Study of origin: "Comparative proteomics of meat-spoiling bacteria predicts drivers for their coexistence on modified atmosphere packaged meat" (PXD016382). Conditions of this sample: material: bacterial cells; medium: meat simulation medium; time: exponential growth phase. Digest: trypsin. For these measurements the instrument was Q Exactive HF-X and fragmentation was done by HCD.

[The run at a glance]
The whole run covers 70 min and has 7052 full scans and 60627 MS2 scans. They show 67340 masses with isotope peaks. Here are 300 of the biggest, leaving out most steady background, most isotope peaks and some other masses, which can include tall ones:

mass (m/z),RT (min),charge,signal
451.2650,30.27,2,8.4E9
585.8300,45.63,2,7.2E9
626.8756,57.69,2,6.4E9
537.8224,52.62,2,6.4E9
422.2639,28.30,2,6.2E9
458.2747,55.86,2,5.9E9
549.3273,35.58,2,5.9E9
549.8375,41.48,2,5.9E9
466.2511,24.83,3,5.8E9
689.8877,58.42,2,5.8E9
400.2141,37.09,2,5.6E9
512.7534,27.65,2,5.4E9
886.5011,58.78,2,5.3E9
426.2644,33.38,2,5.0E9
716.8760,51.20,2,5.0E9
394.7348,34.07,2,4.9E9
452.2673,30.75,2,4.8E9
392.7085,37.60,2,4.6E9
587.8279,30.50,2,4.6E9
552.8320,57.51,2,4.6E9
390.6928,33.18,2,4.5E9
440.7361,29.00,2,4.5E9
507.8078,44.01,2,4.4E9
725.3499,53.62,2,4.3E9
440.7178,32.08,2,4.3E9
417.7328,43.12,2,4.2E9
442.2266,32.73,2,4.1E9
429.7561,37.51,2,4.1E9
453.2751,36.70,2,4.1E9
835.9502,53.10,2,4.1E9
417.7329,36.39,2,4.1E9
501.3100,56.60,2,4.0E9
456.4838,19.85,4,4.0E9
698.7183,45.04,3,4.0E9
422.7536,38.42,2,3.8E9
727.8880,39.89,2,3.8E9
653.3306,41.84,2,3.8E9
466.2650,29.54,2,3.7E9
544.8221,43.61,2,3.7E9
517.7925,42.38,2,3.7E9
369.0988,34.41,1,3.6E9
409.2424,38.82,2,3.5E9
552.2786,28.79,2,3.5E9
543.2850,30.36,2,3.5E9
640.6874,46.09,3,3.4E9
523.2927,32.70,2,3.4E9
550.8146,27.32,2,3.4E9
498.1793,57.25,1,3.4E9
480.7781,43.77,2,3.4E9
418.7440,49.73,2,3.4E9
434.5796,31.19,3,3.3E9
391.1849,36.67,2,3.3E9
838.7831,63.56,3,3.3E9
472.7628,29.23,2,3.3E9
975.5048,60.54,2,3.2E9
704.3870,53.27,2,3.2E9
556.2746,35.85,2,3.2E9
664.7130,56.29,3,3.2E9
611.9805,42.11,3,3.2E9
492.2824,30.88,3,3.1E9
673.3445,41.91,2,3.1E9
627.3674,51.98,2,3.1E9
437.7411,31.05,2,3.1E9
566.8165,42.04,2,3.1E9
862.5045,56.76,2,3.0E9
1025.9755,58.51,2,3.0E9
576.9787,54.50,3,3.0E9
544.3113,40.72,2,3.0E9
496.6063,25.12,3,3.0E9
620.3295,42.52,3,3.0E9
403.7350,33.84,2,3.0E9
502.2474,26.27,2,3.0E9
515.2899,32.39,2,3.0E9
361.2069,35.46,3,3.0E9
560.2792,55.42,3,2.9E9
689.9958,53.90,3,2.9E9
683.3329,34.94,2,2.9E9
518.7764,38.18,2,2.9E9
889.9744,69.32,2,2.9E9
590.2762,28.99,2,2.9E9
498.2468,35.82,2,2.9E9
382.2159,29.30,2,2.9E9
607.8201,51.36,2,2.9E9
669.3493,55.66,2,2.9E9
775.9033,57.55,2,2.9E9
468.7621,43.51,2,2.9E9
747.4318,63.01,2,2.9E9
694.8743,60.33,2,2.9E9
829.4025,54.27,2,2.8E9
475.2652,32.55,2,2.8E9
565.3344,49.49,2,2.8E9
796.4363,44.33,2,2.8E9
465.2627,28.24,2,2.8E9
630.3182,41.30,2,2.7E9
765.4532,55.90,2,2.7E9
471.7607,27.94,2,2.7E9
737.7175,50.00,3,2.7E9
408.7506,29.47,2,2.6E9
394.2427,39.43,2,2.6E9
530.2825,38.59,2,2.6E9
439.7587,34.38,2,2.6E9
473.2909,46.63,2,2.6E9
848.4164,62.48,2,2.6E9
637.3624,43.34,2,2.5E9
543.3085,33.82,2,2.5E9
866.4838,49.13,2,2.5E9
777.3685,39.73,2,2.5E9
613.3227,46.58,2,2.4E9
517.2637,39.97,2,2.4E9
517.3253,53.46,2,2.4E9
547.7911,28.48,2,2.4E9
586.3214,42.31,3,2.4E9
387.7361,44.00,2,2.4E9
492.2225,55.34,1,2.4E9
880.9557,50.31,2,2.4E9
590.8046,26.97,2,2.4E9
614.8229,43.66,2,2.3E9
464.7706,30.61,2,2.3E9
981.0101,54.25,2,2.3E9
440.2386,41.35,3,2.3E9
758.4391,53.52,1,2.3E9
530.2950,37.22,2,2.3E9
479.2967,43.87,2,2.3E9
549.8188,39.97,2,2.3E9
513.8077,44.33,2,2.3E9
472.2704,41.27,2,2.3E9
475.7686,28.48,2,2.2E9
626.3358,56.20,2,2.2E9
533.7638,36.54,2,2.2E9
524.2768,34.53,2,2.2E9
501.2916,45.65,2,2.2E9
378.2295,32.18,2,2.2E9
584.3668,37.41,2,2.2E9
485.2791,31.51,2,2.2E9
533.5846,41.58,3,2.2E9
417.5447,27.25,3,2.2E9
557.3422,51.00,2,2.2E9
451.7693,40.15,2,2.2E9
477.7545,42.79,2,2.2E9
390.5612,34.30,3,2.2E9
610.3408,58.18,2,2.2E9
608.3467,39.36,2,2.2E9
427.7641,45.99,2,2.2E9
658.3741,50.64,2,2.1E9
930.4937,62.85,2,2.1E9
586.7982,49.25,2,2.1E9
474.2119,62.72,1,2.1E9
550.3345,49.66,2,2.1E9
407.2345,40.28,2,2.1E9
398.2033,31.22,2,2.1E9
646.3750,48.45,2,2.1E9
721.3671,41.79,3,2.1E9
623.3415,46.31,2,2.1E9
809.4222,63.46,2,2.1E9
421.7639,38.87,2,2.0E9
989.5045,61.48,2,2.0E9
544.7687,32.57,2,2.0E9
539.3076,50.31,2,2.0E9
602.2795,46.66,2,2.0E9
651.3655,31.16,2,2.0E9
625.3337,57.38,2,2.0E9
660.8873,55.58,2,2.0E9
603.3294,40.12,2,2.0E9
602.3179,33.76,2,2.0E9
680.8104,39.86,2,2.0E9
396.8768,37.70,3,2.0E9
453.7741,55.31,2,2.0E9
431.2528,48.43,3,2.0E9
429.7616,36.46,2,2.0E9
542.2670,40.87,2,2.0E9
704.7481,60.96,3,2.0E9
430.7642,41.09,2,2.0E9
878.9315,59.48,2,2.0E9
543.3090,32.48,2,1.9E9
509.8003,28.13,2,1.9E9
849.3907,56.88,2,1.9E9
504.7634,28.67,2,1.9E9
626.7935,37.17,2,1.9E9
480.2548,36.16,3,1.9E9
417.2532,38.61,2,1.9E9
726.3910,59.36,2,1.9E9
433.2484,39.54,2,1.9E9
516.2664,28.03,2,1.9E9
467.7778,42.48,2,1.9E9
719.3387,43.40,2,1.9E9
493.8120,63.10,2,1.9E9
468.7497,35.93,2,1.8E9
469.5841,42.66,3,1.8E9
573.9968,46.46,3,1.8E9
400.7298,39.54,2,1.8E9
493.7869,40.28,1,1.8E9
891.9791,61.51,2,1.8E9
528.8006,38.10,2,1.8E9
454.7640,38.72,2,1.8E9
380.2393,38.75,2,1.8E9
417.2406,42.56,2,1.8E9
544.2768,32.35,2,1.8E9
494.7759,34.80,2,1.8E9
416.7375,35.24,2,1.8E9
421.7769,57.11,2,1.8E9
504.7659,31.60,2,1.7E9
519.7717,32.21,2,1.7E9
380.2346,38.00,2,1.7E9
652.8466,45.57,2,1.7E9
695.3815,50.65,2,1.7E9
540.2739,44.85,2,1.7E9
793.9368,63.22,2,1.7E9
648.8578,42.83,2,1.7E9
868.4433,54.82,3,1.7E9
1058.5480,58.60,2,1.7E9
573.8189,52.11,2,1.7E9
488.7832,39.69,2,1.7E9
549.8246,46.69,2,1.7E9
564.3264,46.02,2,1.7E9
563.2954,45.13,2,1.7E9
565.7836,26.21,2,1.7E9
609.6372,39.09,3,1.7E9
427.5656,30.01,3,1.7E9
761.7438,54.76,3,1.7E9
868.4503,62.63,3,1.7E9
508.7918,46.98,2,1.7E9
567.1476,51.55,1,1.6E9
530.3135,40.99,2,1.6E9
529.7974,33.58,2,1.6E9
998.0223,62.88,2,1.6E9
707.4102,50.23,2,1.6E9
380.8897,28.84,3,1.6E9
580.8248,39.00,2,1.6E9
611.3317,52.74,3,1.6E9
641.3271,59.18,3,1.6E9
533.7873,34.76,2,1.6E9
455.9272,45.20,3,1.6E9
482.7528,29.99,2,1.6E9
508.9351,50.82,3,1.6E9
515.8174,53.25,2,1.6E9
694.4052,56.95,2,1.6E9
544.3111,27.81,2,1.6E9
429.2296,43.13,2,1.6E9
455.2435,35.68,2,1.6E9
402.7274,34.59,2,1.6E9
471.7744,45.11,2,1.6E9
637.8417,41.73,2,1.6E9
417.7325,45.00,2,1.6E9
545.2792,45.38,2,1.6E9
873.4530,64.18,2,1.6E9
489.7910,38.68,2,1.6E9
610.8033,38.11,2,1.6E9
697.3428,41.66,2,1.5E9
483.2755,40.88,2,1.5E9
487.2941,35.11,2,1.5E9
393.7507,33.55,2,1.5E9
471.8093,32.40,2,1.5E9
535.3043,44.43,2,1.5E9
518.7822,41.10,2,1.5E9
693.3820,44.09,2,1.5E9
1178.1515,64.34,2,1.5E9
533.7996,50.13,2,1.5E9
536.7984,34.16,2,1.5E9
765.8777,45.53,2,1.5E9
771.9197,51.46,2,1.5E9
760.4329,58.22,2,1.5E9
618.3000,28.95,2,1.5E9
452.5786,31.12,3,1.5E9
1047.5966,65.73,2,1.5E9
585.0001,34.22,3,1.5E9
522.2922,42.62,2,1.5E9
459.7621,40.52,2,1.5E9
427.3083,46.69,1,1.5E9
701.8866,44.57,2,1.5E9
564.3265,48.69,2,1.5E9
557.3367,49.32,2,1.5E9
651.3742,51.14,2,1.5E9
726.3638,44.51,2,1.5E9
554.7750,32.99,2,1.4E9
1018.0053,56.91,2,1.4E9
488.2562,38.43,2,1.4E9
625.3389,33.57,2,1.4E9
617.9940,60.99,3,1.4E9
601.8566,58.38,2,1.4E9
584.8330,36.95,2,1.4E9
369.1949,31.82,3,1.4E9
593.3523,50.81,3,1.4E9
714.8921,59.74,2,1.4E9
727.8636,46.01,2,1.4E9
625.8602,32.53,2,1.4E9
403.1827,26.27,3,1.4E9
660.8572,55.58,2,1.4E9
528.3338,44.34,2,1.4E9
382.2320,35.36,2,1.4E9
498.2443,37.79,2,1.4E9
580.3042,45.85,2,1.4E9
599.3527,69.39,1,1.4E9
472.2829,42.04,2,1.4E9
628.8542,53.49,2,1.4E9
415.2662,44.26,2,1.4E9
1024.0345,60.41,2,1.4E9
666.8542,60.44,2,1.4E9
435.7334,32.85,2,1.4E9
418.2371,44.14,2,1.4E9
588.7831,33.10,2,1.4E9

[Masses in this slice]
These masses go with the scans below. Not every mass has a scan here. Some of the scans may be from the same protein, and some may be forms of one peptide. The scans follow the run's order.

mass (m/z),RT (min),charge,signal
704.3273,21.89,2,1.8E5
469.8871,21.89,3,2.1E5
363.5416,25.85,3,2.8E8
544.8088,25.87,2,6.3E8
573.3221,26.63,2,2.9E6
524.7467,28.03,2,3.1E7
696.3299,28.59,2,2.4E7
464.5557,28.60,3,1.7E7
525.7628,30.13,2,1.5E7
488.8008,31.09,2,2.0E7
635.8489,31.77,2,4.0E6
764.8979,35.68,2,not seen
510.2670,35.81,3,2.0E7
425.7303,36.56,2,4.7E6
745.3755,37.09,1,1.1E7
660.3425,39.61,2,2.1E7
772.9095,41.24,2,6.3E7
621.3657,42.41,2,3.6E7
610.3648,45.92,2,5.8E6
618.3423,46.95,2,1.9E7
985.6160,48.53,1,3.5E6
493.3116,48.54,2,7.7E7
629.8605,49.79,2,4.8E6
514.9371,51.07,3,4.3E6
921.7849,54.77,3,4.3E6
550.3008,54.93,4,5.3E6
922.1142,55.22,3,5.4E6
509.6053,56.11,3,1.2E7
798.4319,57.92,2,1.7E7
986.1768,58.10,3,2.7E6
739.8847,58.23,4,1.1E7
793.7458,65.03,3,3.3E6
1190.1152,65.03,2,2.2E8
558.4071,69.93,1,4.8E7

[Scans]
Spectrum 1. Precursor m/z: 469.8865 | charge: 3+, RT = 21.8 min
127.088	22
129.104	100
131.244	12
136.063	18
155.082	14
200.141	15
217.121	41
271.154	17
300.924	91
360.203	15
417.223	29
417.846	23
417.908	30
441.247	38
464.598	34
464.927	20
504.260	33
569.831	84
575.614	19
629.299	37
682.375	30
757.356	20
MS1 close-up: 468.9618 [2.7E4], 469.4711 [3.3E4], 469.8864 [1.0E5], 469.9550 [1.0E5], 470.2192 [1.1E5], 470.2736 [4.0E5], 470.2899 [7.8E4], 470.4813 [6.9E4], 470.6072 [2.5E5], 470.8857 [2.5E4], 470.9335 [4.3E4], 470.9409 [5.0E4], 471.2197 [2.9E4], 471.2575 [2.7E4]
Putative IDs:
1. DRELDQM[Oxidation]SGGQR 90%
Fragment annotation: 360.203 -> y3, 417.223 -> y4, 504.260 -> y5, 629.299 -> b5, 757.356 -> b6

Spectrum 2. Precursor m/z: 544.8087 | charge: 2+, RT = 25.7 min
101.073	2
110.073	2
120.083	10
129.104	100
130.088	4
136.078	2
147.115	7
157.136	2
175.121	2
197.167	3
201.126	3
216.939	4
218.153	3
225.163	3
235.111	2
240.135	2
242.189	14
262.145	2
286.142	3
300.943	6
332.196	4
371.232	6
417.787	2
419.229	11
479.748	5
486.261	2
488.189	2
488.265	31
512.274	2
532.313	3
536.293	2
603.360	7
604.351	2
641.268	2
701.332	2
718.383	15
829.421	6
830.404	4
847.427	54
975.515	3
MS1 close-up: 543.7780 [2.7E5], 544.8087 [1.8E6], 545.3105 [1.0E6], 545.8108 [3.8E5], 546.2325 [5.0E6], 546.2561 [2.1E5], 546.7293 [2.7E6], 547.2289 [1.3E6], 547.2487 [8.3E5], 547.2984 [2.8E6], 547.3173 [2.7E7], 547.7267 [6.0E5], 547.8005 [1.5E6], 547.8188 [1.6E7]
Putative IDs:
1. LKEDAISNAK 99%
Fragment annotation: 129.104 -> y1-H2O, 130.088 -> y1-NH3, 147.115 -> y1, 201.126 -> y2-NH3, 218.153 -> y2, 225.163 -> b2-NH3, 242.189 -> b2, 332.196 -> y3, 371.232 -> b3, 419.229 -> y4, 479.748 -> y9-NH3^2+, 486.261 -> b4, 488.265 -> y9^2+, 532.313 -> y5, 536.293 -> p-NH3^2+, 603.360 -> y6, 718.383 -> y7, 829.421 -> y8-H2O, 830.404 -> y8-NH3, 847.427 -> y8, 975.515 -> y9

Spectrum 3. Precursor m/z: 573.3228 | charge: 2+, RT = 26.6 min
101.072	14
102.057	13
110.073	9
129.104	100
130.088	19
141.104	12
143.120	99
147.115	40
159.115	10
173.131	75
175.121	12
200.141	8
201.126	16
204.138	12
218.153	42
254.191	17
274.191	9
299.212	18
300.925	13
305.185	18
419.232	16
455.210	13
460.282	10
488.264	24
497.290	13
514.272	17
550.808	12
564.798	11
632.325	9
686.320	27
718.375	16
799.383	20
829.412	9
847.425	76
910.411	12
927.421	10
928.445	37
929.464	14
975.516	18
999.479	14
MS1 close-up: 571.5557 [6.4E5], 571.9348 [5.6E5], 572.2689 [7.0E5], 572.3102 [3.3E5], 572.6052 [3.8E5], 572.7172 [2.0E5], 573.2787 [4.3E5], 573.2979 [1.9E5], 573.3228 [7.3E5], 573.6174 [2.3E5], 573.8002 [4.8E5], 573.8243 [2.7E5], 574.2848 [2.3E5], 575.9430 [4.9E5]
Against scan 2, the neutral mass is about 57.03 Da heavier. The peaks in common include scan 2's y1, y2, y4, y7, y8, y9 and y9^2+. Shifted by that mass: scan 2's b2 to 299.212.
Putative IDs:
1. [Carbamidomethyl]-LKEDAISNAK 85%
2. none of these 15%
Fragment annotation: 102.057 -> immonium E, 129.104 -> y1-H2O, 130.088 -> y1-NH3, 143.120 -> a1, 147.115 -> y1, 200.141 -> y2-H2O, 201.126 -> y2-NH3, 218.153 -> y2, 299.212 -> b2, 419.232 -> y4, 488.264 -> y9^2+, 564.798 -> p-NH3^2+, 718.375 -> y7, 829.412 -> y8-H2O, 847.425 -> y8, 975.516 -> y9

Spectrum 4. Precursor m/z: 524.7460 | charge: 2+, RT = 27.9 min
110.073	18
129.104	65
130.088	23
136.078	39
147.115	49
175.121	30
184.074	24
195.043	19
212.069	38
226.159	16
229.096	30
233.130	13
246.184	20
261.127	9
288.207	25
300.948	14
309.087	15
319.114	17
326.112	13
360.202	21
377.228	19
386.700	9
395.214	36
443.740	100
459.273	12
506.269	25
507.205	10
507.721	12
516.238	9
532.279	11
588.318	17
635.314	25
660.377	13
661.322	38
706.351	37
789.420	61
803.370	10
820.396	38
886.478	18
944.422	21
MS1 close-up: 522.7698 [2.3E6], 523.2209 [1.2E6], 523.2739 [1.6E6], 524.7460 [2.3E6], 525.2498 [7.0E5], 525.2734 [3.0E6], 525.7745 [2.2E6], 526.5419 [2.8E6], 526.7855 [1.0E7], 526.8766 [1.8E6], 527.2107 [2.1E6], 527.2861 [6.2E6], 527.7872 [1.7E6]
Putative IDs:
1. NNNAEEMVK 99%
Fragment annotation: 129.104 -> y1-H2O, 130.088 -> y1-NH3, 147.115 -> y1, 212.069 -> b2-NH3, 229.096 -> b2, 246.184 -> y2, 326.112 -> b3-NH3, 360.202 -> y3-NH3, 377.228 -> y3, 506.269 -> y4, 516.238 -> p-NH3^2+, 635.314 -> y5, 706.351 -> y6, 803.370 -> y7-NH3, 820.396 -> y7
Apparently also in the isolation window: YPKEDEIR, 2+, precursor 525.27. Ions: 175.121 -> y1, 261.127 -> b2, 288.207 -> y2, 532.279 -> y4, 661.322 -> y5, 789.420 -> y6, 886.478 -> y7

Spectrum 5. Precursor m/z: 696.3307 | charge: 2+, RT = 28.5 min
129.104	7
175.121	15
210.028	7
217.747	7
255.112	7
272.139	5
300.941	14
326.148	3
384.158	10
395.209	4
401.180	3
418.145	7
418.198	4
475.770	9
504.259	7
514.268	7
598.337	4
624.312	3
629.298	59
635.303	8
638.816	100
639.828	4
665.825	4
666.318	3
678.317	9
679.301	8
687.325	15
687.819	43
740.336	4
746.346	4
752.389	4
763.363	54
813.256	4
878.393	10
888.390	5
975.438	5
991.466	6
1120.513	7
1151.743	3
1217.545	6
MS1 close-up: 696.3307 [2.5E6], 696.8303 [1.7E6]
Putative IDs:
1. DRELDQMSGGQR 99%
Fragment annotation: 175.121 -> y1, 255.112 -> b2-NH3, 272.139 -> b2, 384.158 -> b3-NH3, 401.180 -> b3, 504.259 -> y5, 514.268 -> b4, 629.298 -> b5, 635.303 -> y6, 638.816 -> y11^2+, 687.325 -> p-H2O^2+, 687.819 -> p-NH3^2+, 740.336 -> b6-NH3, 763.363 -> y7, 878.393 -> y8, 888.390 -> b7, 975.438 -> b8, 991.466 -> y9, 1120.513 -> y10, 1217.545 -> b11

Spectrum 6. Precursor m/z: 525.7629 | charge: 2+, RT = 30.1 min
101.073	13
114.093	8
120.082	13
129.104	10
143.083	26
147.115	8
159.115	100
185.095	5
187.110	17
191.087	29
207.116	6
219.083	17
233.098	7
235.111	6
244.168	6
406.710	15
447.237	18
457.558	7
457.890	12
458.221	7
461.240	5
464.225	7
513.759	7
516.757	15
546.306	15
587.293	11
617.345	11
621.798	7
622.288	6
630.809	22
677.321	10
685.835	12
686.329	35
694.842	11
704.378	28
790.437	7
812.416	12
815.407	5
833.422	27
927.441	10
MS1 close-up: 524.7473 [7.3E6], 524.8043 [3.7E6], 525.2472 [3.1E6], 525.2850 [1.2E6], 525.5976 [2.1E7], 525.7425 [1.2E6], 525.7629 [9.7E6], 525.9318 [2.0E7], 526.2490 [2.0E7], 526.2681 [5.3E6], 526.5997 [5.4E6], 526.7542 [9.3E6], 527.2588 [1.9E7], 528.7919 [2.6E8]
Putative IDs:
1. EMQDRFPK 90%
Fragment annotation: 120.082 -> immonium F, 147.115 -> y1, 233.098 -> a2, 244.168 -> y2, 461.240 -> y7^2+, 516.757 -> p-H2O^2+

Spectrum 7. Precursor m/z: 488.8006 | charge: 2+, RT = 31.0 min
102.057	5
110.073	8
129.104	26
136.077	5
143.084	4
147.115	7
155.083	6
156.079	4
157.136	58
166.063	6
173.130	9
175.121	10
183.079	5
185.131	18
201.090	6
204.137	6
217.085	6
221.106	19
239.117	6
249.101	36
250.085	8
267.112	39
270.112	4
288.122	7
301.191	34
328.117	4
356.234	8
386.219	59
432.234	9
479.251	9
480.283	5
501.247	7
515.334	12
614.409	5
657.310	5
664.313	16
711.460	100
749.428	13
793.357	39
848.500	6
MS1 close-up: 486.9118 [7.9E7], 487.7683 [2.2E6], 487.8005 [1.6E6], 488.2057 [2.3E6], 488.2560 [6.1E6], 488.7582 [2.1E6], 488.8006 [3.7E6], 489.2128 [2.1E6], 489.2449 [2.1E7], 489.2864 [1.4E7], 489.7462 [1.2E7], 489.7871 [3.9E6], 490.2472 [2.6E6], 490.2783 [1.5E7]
Putative IDs:
1. KVAYGPLTK 90%
Fragment annotation: 136.077 -> immonium Y, 147.115 -> y1, 480.283 -> p-NH3^2+, 749.428 -> y7, 848.500 -> y8

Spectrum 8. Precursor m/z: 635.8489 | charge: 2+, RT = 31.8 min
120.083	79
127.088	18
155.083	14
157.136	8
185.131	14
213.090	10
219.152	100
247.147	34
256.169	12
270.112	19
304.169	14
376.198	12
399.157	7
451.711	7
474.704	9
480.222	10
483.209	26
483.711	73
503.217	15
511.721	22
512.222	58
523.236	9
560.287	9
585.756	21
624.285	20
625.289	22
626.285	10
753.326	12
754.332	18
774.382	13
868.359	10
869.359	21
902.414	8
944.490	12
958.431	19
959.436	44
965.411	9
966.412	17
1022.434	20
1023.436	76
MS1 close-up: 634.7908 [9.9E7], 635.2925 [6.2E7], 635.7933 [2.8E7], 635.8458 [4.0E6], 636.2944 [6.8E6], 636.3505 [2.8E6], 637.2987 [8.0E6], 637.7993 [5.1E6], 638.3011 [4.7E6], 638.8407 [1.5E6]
Putative IDs:
1. LAAAGINAENAQK 90%
Fragment annotation: 157.136 -> a2, 185.131 -> b2, 256.169 -> b3, 774.382 -> y7, 944.490 -> y9

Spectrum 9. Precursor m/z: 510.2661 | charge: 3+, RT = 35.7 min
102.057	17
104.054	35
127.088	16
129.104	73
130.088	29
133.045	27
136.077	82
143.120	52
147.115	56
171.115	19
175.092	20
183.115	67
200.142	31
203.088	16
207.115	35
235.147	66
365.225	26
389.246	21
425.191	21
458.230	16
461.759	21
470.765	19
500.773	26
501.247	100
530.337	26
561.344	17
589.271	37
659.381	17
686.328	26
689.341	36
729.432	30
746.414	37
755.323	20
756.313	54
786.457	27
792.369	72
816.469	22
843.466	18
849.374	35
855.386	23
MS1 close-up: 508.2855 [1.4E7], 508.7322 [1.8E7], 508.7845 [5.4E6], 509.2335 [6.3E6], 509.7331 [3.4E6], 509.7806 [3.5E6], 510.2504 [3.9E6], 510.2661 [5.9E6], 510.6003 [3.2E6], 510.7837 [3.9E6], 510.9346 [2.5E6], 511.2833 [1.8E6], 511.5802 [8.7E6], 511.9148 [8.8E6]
Putative IDs:
1. MDKVDPPSEALQAK 90%
Fragment annotation: 102.057 -> immonium E, 104.054 -> immonium M, 129.104 -> y1-H2O, 130.088 -> y1-NH3, 147.115 -> y1, 200.142 -> y2-H2O, 458.230 -> int. DKVD, 461.759 -> y9-H2O^2+, 470.765 -> y9^2+, 530.337 -> y5, 589.271 -> b5, 659.381 -> y6, 686.328 -> b6, 746.414 -> y7, 843.466 -> y8

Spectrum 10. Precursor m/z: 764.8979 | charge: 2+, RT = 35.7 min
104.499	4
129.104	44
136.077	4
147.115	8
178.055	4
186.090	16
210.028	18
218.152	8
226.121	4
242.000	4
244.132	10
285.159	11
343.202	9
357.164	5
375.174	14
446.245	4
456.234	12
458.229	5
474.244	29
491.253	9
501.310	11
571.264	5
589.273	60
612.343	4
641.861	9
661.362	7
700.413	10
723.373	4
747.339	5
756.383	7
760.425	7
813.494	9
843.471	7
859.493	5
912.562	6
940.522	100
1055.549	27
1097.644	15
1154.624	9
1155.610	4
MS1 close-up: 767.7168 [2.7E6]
The same neutral mass as scan 9, at another charge and at about the same time. Shared peaks include that scan's b5, y1 and y8.
Putative IDs:
1. MDKVDPPSEALQAK 99%
Fragment annotation: 129.104 -> y1-H2O, 147.115 -> y1, 218.152 -> y2, 244.132 -> int. DK, 343.202 -> int. DKV, 357.164 -> b3-H2O, 375.174 -> b3, 446.245 -> a4, 456.234 -> b4-H2O, 458.229 -> int. DKVD, 474.244 -> b4, 571.264 -> b5-H2O, 589.273 -> b5, 641.861 -> y12^2+, 756.383 -> p-NH3^2+, 843.471 -> y8, 940.522 -> y9, 1055.549 -> y10, 1154.624 -> y11

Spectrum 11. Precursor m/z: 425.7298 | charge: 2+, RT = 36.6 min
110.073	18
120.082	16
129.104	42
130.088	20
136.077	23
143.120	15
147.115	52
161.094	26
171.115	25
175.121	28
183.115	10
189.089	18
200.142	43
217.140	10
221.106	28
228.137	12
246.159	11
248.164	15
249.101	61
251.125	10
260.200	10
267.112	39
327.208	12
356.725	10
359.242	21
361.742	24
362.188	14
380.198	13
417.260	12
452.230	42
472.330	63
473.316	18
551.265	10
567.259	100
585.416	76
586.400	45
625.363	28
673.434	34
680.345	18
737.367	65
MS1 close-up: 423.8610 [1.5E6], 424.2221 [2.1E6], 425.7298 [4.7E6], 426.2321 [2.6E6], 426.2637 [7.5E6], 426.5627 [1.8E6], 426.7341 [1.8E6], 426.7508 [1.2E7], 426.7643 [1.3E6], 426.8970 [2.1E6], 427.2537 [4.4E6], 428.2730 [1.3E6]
Putative IDs:
1. LGREM[Oxidation]TK 85%
2. none of these 15%
Fragment annotation: 129.104 -> y1-H2O, 130.088 -> y1-NH3, 143.120 -> a2, 147.115 -> y1, 171.115 -> b2, 248.164 -> y2, 680.345 -> y5, 737.367 -> y6
Apparently also in the isolation window: EHILLAR, 2+, precursor 426.26. Ions: 175.121 -> y1, 246.159 -> y2, 267.112 -> b2, 359.242 -> y3, 380.198 -> b3, 472.330 -> y4, 585.416 -> y5

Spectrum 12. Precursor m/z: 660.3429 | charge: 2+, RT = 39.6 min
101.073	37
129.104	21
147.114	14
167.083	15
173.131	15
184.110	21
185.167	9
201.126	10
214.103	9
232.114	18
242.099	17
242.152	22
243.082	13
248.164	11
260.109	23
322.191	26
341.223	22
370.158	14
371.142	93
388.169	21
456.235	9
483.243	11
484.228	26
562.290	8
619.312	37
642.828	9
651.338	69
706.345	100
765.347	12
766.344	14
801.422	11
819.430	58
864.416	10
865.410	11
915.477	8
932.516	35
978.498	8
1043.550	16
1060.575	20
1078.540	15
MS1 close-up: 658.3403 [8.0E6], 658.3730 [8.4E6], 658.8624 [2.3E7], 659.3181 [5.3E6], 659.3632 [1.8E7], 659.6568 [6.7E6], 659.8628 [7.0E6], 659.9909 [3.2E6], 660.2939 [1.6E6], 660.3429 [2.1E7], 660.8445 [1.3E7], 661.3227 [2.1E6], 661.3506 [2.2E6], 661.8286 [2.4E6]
Putative IDs:
1. QMQLLSGGEQTK 99%
Fragment annotation: 101.073 -> a1, 129.104 -> y1-H2O, 147.114 -> y1, 173.131 -> int. LS-CO, 201.126 -> int. LS, 232.114 -> a2, 242.099 -> b2-H2O, 242.152 -> int. QL, 243.082 -> b2-NH3, 248.164 -> y2, 260.109 -> b2, 370.158 -> b3-H2O, 371.142 -> b3-NH3, 388.169 -> b3, 483.243 -> b4-H2O, 484.228 -> b4-NH3, 562.290 -> y5, 619.312 -> y6, 651.338 -> p-H2O^2+, 706.345 -> y7, 801.422 -> y8-H2O, 819.430 -> y8, 932.516 -> y9, 1043.550 -> y10-NH3, 1060.575 -> y10

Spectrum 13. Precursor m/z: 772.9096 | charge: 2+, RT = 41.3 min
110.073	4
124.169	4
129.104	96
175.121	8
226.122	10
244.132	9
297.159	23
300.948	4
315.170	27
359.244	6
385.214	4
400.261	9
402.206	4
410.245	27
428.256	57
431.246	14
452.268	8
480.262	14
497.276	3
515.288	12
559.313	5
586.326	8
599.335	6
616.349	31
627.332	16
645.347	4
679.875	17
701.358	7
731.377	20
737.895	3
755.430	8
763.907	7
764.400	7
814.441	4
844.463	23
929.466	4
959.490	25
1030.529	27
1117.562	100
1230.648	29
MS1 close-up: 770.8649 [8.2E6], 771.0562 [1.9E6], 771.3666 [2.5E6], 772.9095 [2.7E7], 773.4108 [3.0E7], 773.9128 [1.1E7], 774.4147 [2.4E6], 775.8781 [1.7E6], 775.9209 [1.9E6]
Putative IDs:
1. ADKISADIDGAELAR 50%
2. ADKISADIDGAEIAR 50%
Fragment annotation (top candidate): 175.121 -> y1, 244.132 -> int. DK, 297.159 -> b3-H2O, 315.170 -> b3, 359.244 -> y3, 385.214 -> int. AELA, 400.261 -> a4, 410.245 -> b4-H2O, 428.256 -> b4, 497.276 -> b5-H2O, 515.288 -> b5, 586.326 -> b6, 616.349 -> y6, 679.875 -> y13^2+, 701.358 -> b7, 731.377 -> y7, 763.907 -> p-H2O^2+, 764.400 -> p-NH3^2+, 814.441 -> b8, 844.463 -> y8, 929.466 -> b9, 959.490 -> y9, 1030.529 -> y10, 1117.562 -> y11, 1230.648 -> y12

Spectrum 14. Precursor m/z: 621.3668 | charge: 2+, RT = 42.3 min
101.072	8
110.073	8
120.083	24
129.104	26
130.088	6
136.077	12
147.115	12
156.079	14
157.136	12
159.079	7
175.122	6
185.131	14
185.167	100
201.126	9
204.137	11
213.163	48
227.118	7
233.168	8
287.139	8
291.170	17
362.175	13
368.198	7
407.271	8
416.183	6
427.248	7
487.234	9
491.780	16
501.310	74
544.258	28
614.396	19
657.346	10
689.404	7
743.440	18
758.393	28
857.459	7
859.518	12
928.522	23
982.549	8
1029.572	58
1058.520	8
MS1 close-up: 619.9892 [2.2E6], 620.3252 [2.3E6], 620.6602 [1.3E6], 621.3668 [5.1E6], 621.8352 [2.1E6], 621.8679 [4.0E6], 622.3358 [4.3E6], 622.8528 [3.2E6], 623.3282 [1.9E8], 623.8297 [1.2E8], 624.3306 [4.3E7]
Putative IDs:
1. IVTGQELPLSGK 99%
Fragment annotation: 101.072 -> immonium Q, 129.104 -> y1-H2O, 130.088 -> y1-NH3, 147.115 -> y1, 159.079 -> int. TG, 185.167 -> a2, 201.126 -> int. VT, 204.137 -> y2, 213.163 -> b2, 287.139 -> int. TGQ, 291.170 -> y3, 416.183 -> int. TGQE, 427.248 -> y8-H2O^2+, 501.310 -> y5, 614.396 -> y6, 743.440 -> y7, 928.522 -> y9, 1029.572 -> y10

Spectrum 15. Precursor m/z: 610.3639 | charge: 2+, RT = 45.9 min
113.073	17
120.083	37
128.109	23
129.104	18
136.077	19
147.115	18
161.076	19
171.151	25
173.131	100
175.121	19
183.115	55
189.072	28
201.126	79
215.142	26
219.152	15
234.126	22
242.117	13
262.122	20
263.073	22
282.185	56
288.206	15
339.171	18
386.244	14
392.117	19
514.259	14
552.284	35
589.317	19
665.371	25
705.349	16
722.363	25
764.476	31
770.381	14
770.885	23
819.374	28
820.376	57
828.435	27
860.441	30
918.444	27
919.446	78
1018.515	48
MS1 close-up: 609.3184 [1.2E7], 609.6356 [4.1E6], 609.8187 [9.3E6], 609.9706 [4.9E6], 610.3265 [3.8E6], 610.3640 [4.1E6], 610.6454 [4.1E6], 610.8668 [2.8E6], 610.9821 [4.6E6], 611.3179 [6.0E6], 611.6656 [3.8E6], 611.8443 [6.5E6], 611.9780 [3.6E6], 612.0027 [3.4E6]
Putative IDs:
1. ELNVAALSFKK 60%
2. none of these 40%
Fragment annotation: 120.083 -> immonium F, 129.104 -> y1-H2O, 147.115 -> y1, 215.142 -> a2, 339.171 -> b3-H2O, 764.476 -> y7

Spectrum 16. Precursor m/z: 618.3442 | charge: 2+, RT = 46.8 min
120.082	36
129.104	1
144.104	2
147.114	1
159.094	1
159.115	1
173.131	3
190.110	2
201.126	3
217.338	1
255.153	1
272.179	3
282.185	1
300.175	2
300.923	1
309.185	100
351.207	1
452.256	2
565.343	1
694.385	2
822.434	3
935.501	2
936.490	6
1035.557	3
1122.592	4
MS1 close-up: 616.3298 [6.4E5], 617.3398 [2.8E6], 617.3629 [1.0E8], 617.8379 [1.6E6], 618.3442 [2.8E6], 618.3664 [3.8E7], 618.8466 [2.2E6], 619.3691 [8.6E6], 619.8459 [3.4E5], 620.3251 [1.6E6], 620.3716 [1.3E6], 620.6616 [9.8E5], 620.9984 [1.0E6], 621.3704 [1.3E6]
Putative IDs:
1. ISVNQELTGFK 99%
Fragment annotation: 120.082 -> immonium F, 129.104 -> y1-H2O, 147.114 -> y1, 173.131 -> a2, 201.126 -> b2, 282.185 -> b3-H2O, 351.207 -> y3, 452.256 -> y4, 565.343 -> y5, 694.385 -> y6, 936.490 -> y8, 1035.557 -> y9, 1122.592 -> y10

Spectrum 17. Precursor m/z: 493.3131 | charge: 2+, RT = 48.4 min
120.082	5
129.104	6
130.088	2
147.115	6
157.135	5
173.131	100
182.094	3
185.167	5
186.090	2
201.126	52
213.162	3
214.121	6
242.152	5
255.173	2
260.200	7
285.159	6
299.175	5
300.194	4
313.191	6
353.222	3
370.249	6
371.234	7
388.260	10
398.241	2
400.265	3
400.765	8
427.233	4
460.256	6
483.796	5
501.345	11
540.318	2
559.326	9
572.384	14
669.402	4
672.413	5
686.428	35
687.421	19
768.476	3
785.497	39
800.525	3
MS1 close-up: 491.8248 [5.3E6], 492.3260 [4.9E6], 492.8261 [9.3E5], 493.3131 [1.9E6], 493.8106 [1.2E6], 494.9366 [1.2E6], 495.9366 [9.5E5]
Putative IDs:
1. SLVNAIQLK 99%
Fragment annotation: 129.104 -> y1-H2O, 130.088 -> y1-NH3, 147.115 -> y1, 173.131 -> a2, 185.167 -> int. LV-CO, 186.090 -> int. NA, 201.126 -> b2, 213.162 -> int. LV, 214.121 -> int. VN, 242.152 -> int. IQ, 260.200 -> y2, 285.159 -> int. VNA, 299.175 -> int. NAI, 300.194 -> b3, 313.191 -> int. AIQ, 370.249 -> y3-H2O, 371.234 -> y3-NH3, 388.260 -> y3, 427.233 -> int. NAIQ, 501.345 -> y4, 572.384 -> y5, 669.402 -> y6-NH3, 686.428 -> y6, 768.476 -> y7-NH3, 785.497 -> y7

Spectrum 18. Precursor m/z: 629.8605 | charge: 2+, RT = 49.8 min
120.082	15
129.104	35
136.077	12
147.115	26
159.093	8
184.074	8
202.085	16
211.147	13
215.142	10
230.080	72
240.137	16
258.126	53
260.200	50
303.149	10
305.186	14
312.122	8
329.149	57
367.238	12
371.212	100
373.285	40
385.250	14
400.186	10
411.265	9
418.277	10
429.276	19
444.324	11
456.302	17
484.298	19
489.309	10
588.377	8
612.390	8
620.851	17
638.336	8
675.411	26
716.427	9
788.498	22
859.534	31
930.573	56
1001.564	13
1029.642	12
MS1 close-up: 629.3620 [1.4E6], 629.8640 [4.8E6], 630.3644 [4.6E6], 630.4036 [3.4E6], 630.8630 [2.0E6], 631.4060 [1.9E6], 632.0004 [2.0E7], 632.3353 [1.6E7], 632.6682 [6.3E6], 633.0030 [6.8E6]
Putative IDs:
1. NDVAALSVAIASK 99%
Fragment annotation: 129.104 -> y1-H2O, 147.115 -> y1, 202.085 -> a2, 230.080 -> b2, 305.186 -> y3, 312.122 -> b3-NH3, 329.149 -> b3, 400.186 -> b4, 489.309 -> y5, 588.377 -> y6, 620.851 -> p-H2O^2+, 675.411 -> y7, 788.498 -> y8, 859.534 -> y9, 930.573 -> y10, 1029.642 -> y11

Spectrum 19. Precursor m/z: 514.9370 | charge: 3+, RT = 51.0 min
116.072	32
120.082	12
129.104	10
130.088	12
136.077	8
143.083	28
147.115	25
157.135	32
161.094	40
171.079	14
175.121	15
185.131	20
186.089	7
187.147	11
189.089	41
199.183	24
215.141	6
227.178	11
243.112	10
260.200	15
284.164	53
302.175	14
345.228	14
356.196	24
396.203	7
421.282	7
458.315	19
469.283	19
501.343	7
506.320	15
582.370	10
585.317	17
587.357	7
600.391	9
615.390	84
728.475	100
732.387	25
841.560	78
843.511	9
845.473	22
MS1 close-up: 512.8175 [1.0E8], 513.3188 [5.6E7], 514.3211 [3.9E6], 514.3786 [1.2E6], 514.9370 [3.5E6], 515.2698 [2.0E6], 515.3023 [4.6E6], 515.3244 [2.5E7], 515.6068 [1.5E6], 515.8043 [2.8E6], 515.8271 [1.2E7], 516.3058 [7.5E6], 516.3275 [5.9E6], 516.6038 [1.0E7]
Putative IDs:
1. LYHFFM[Oxidation]TELVAR 90%
Fragment annotation: 120.082 -> immonium F, 136.077 -> immonium Y, 175.121 -> y1, 345.228 -> y3, 396.203 -> b3-H2O, 458.315 -> y4, 587.357 -> y5

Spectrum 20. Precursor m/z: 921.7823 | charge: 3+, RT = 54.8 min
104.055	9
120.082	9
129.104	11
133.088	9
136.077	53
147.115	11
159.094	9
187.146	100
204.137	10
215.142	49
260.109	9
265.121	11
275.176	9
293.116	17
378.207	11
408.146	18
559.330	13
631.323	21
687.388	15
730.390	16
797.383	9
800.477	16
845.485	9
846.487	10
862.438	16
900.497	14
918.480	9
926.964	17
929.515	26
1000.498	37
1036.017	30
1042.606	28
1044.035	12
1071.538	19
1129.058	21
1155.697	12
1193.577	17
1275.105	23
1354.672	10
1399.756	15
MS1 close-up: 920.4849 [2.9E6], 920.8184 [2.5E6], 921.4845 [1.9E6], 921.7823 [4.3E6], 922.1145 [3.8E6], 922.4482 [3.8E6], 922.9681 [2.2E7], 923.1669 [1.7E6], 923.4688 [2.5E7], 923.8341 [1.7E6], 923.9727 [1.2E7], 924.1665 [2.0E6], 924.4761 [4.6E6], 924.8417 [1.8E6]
Putative IDs:
1. TLYEDAAFELQQGEHMGIVGQNGAGK 99%
Fragment annotation: 104.055 -> immonium M, 120.082 -> immonium F, 129.104 -> y1-H2O, 136.077 -> immonium Y, 147.115 -> y1, 187.146 -> a2, 204.137 -> y2, 215.142 -> b2, 265.121 -> int. YE-CO, 275.176 -> y3, 293.116 -> int. YE, 378.207 -> b3, 408.146 -> int. YED, 631.323 -> y7, 730.390 -> y8, 797.383 -> y16-NH3^2+, 862.438 -> y17^2+, 900.497 -> y10, 926.964 -> y18^2+, 1000.498 -> y19^2+, 1036.017 -> y20^2+, 1071.538 -> y21^2+, 1129.058 -> y22^2+, 1193.577 -> y23^2+, 1275.105 -> y24^2+, 1354.672 -> y14

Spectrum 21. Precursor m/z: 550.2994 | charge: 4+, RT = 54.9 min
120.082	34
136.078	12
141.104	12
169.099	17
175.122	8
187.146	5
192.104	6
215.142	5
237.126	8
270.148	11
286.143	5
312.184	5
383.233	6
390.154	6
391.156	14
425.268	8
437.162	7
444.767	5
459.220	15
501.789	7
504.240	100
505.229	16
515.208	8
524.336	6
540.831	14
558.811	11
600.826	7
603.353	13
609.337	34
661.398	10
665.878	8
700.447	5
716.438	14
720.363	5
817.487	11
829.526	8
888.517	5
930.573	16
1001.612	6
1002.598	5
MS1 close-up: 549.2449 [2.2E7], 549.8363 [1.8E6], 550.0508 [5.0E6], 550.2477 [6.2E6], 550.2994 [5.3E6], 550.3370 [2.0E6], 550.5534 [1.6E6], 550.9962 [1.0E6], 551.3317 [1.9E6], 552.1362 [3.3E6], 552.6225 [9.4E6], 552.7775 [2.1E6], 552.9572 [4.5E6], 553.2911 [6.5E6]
Putative IDs:
1. YTLGDLGFITNNAGVHVLHR picked at isotope +1 99%
Fragment annotation: 120.082 -> immonium F, 136.078 -> immonium Y, 175.122 -> y1, 237.126 -> a2, 286.143 -> int. LGD, 312.184 -> y2, 425.268 -> y3, 444.767 -> y8^2+, 501.789 -> y9^2+, 524.336 -> y4, 558.811 -> y10^2+, 600.826 -> y11-NH3^2+, 609.337 -> y11^2+, 661.398 -> y5, 665.878 -> y12^2+, 720.363 -> b7, 817.487 -> y7, 888.517 -> y8

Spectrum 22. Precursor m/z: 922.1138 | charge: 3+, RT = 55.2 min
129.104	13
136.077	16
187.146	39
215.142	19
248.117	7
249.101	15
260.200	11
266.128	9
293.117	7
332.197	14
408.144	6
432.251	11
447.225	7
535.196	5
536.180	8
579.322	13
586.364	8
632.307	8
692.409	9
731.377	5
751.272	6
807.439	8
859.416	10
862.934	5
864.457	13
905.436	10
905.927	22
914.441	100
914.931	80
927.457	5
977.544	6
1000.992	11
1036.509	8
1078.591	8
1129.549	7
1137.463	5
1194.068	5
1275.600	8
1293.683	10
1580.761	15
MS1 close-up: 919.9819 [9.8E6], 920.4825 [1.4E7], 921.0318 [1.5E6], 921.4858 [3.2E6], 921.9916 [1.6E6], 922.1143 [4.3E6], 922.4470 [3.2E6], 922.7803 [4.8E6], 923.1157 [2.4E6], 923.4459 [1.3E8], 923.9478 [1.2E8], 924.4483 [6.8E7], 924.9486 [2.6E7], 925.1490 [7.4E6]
Relative to scan 20, this peptide measures about 0.99 Da heavier. Recurring here: that scan's b2. Moved by the same mass, divided by the ion's charge: that scan's y7 to 632.307, y8 to 731.377, y17^2+ to 862.934, y18^2+ to 927.457, y19^2+ to 1000.992.
Putative IDs:
1. TLYEDAAFELQQGEHMGIVGQN[Deamidated]GAGK 90%
Fragment annotation: 129.104 -> y1-H2O, 136.077 -> immonium Y, 187.146 -> a2, 215.142 -> b2, 332.197 -> y4, 408.144 -> int. YED, 447.225 -> y5, 632.307 -> y7, 731.377 -> y8, 862.934 -> y17^2+, 927.457 -> y18^2+, 1000.992 -> y19^2+, 1036.509 -> y20^2+, 1129.549 -> y22^2+, 1194.068 -> y23^2+, 1275.600 -> y24^2+

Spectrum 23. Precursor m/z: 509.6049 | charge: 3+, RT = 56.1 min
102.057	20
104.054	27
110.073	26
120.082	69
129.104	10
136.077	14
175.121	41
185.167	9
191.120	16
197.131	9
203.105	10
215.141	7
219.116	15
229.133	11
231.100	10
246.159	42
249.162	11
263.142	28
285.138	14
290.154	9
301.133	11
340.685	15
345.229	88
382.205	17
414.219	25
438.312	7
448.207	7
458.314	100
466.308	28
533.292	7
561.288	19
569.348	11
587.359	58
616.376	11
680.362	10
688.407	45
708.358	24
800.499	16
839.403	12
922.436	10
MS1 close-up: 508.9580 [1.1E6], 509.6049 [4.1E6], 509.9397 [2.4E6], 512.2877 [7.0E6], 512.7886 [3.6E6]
Relative to scan 19, this peptide measures about 16.00 Da lighter. Recurring here: that scan's y1, y3, y4 and y5.
Putative IDs:
1. LYHFFMTELVAR 99%
Fragment annotation: 102.057 -> immonium E, 104.054 -> immonium M, 110.073 -> immonium H, 120.082 -> immonium F, 136.077 -> immonium Y, 175.121 -> y1, 203.105 -> int. TE-CO, 229.133 -> y2-NH3, 231.100 -> int. TE, 246.159 -> y2, 249.162 -> a2, 285.138 -> int. HF, 301.133 -> int. YH, 345.229 -> y3, 414.219 -> b3, 458.314 -> y4, 533.292 -> a4, 561.288 -> b4, 569.348 -> y5-H2O, 587.359 -> y5, 680.362 -> a5, 688.407 -> y6, 708.358 -> b5, 839.403 -> b6, 922.436 -> b7-H2O

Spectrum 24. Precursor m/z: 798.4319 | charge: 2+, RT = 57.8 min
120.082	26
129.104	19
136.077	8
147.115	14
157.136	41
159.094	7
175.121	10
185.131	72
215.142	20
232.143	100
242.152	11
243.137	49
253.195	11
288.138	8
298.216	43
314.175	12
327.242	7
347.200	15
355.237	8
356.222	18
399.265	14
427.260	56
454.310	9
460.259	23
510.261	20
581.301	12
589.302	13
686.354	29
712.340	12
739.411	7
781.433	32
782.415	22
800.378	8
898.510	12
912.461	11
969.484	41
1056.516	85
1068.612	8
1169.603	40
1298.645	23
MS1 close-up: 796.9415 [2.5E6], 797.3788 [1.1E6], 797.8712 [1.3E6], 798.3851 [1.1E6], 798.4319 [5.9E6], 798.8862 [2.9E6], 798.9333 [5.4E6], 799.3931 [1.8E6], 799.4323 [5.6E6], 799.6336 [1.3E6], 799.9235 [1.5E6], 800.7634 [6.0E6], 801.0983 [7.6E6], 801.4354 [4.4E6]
Putative IDs:
1. ALLEISGLSMAYAEK 99%
Fragment annotation: 129.104 -> y1-H2O, 136.077 -> immonium Y, 147.115 -> y1, 157.136 -> a2, 185.131 -> b2, 215.142 -> int. LE-CO, 243.137 -> int. LE, 298.216 -> b3, 347.200 -> y3, 356.222 -> int. LLE, 399.265 -> a4, 427.260 -> b4, 510.261 -> y4, 581.301 -> y5, 712.340 -> y6, 912.461 -> y8, 969.484 -> y9, 1056.516 -> y10, 1169.603 -> y11, 1298.645 -> y12

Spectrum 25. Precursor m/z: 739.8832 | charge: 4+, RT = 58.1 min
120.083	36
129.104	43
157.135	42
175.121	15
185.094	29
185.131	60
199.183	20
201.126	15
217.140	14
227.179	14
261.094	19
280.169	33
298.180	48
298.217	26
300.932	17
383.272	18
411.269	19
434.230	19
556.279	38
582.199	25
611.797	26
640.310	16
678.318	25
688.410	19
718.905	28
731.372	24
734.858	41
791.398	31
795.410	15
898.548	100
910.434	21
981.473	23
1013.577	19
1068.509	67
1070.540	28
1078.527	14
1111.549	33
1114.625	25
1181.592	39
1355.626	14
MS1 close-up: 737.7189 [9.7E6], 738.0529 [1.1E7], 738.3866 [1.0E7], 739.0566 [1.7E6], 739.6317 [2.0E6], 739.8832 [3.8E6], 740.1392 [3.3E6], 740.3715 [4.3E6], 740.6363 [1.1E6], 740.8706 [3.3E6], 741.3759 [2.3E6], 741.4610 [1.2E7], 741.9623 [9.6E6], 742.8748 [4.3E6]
Putative IDs:
1. LAIMEMKPSNFLILDEPTNHLDEGTK 90%
Fragment annotation: 120.083 -> immonium F, 129.104 -> y1-H2O, 157.135 -> a2, 185.131 -> b2, 298.217 -> b3, 434.230 -> y4, 556.279 -> y10^2+, 611.797 -> y11-H2O^2+, 678.318 -> y12^2+, 734.858 -> y13^2+, 791.398 -> y14^2+, 1070.540 -> y19^2+, 1111.549 -> y10, 1355.626 -> y12

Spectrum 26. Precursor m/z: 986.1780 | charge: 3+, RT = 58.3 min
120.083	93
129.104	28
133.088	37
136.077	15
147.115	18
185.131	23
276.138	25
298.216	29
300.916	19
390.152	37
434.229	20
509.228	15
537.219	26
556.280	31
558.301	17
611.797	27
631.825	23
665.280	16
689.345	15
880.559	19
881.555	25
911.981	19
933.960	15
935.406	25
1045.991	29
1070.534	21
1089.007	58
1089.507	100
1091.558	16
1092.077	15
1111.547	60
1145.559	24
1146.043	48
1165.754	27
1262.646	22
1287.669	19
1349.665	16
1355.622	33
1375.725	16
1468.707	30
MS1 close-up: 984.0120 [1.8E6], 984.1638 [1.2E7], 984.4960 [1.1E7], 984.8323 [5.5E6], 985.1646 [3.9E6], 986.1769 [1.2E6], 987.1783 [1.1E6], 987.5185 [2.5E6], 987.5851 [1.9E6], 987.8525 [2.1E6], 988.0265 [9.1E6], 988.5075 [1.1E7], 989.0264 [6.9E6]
Same neutral mass as scan 25, at another charge and at about the same time. Shared peaks include that scan's b2, b3, y4, y10, y10^2+, y12 and y19^2+.
Putative IDs:
1. LAIMEMKPSNFLILDEPTNHLDEGTK 90%
Fragment annotation: 120.083 -> immonium F, 129.104 -> y1-H2O, 147.115 -> y1, 185.131 -> b2, 298.216 -> b3, 434.229 -> y4, 556.280 -> y10^2+, 558.301 -> b5, 611.797 -> y11-H2O^2+, 631.825 -> b11^2+, 689.345 -> b6, 1070.534 -> y19^2+, 1111.547 -> y10, 1262.646 -> b11, 1355.622 -> y12, 1375.725 -> b12, 1468.707 -> y13

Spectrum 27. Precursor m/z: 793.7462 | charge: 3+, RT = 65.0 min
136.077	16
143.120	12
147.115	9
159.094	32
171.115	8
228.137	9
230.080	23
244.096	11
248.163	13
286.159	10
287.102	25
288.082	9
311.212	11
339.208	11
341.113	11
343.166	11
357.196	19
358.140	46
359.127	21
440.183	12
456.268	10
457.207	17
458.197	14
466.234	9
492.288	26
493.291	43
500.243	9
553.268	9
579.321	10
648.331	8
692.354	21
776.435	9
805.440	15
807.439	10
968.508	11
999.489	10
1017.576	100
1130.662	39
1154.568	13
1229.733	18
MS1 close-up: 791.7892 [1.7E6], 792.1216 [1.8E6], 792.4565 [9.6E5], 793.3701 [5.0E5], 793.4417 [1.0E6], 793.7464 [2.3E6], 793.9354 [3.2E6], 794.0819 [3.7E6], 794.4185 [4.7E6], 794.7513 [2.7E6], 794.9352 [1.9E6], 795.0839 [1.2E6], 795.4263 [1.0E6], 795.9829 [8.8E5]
Putative IDs:
1. ELSLNDQQALIDAYISDLETK 90%
Fragment annotation: 136.077 -> immonium Y, 147.115 -> y1, 248.163 -> y2, 692.354 -> y6, 805.440 -> y7, 968.508 -> y8, 999.489 -> b9, 1154.568 -> y10

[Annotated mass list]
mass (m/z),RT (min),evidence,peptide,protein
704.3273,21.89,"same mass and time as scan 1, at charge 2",DRELDQM[Oxidation]SGGQR,ABC-F family ATP-binding cassette domain-containing protein (A0AB35FZI7)
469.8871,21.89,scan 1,DRELDQM[Oxidation]SGGQR,ABC-F family ATP-binding cassette domain-containing protein (A0AB35FZI7)
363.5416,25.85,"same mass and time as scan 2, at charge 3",LKEDAISNAK,atpF
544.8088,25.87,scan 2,LKEDAISNAK,atpF
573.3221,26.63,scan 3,[Carbamidomethyl]-LKEDAISNAK,atpF
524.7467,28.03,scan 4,NNNAEEMVK,Cysteine desulfurase (A0AB35G131)
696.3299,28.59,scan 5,DRELDQMSGGQR,ABC-F family ATP-binding cassette domain-containing protein (A0AB35FZI7)
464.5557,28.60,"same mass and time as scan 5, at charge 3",DRELDQMSGGQR,ABC-F family ATP-binding cassette domain-containing protein (A0AB35FZI7)
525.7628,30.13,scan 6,EMQDRFPK,ABC-F family ATP-binding cassette domain-containing protein (A0AB35FZI7)
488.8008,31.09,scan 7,KVAYGPLTK,atpF
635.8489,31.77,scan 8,LAAAGINAENAQK,ABC-F family ATP-binding cassette domain-containing protein (A0AB35FZI7)
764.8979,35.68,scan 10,MDKVDPPSEALQAK,ABC-F family ATP-binding cassette domain-containing protein (A0AB35FZI7)
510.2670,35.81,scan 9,MDKVDPPSEALQAK,ABC-F family ATP-binding cassette domain-containing protein (A0AB35FZI7)
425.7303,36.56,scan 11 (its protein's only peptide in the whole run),LGREM[Oxidation]TK,MapZ extracellular domain-containing protein (A0AAW9KBY0) (rests on one peptide)
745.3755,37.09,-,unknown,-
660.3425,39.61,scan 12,QMQLLSGGEQTK,ABC-F family ATP-binding cassette domain-containing protein (A0AB35FZI7)
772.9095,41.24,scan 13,ADKISADIDGAELAR (I or L uncertain),atpF
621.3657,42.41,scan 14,IVTGQELPLSGK,ABC-F family ATP-binding cassette domain-containing protein (A0AB35FZI7)
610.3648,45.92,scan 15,ELNVAALSFKK (uncertain),"ABC-F family ATP-binding cassette domain-containing protein (A0AB35FZI7), if the peptide is right"
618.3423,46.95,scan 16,ISVNQELTGFK,Cysteine desulfurase (A0AB35G131)
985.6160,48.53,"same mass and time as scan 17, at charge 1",SLVNAIQLK,Cysteine desulfurase (A0AB35G131)
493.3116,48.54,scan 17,SLVNAIQLK,Cysteine desulfurase (A0AB35G131)
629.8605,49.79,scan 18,NDVAALSVAIASK,atpF
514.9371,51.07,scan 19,LYHFFM[Oxidation]TELVAR,Cysteine desulfurase (A0AB35G131)
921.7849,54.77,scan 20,TLYEDAAFELQQGEHMGIVGQNGAGK,ABC-F family ATP-binding cassette domain-containing protein (A0AB35FZI7)
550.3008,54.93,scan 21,YTLGDLGFITNNAGVHVLHR picked at isotope +1,Cysteine desulfurase (A0AB35G131)
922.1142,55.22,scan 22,TLYEDAAFELQQGEHMGIVGQN[Deamidated]GAGK,ABC-F family ATP-binding cassette domain-containing protein (A0AB35FZI7)
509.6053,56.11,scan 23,LYHFFMTELVAR,Cysteine desulfurase (A0AB35G131)
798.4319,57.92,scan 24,ALLEISGLSMAYAEK,ABC-F family ATP-binding cassette domain-containing protein (A0AB35FZI7)
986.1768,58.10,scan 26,LAIMEMKPSNFLILDEPTNHLDEGTK,ABC-F family ATP-binding cassette domain-containing protein (A0AB35FZI7)
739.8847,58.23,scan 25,LAIMEMKPSNFLILDEPTNHLDEGTK,ABC-F family ATP-binding cassette domain-containing protein (A0AB35FZI7)
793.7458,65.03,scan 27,ELSLNDQQALIDAYISDLETK,atpF
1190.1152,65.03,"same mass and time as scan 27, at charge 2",ELSLNDQQALIDAYISDLETK,atpF
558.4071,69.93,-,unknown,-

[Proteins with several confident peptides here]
- Scans 1, 5, 6, 8, 9, 10, 12, 14, 20, 22, 24, 25 and 26: 9 peptides of ABC-F family ATP-binding cassette domain-containing protein (KII88_05320, A0AB35FZI7). These scans cover residues 2-42, 48-59, 154-165, 296-309, 405-412, 422-446 and 449-474 of its 518 residues. Scan 15 may belong here too.
- Scans 2, 3, 7, 13, 18 and 27: 5 peptides of ATP synthase subunit b (atpF, A0AB35FWS5). These scans cover residues 33-41, 47-61, 122-144 and 149-169 of its 169 residues.
- Scans 4, 16, 17, 19, 21 and 23: 5 peptides of Cysteine desulfurase (KII88_07440, A0AB35G131). These scans cover residues 24-43, 50-69 and 86-106 of its 112 residues.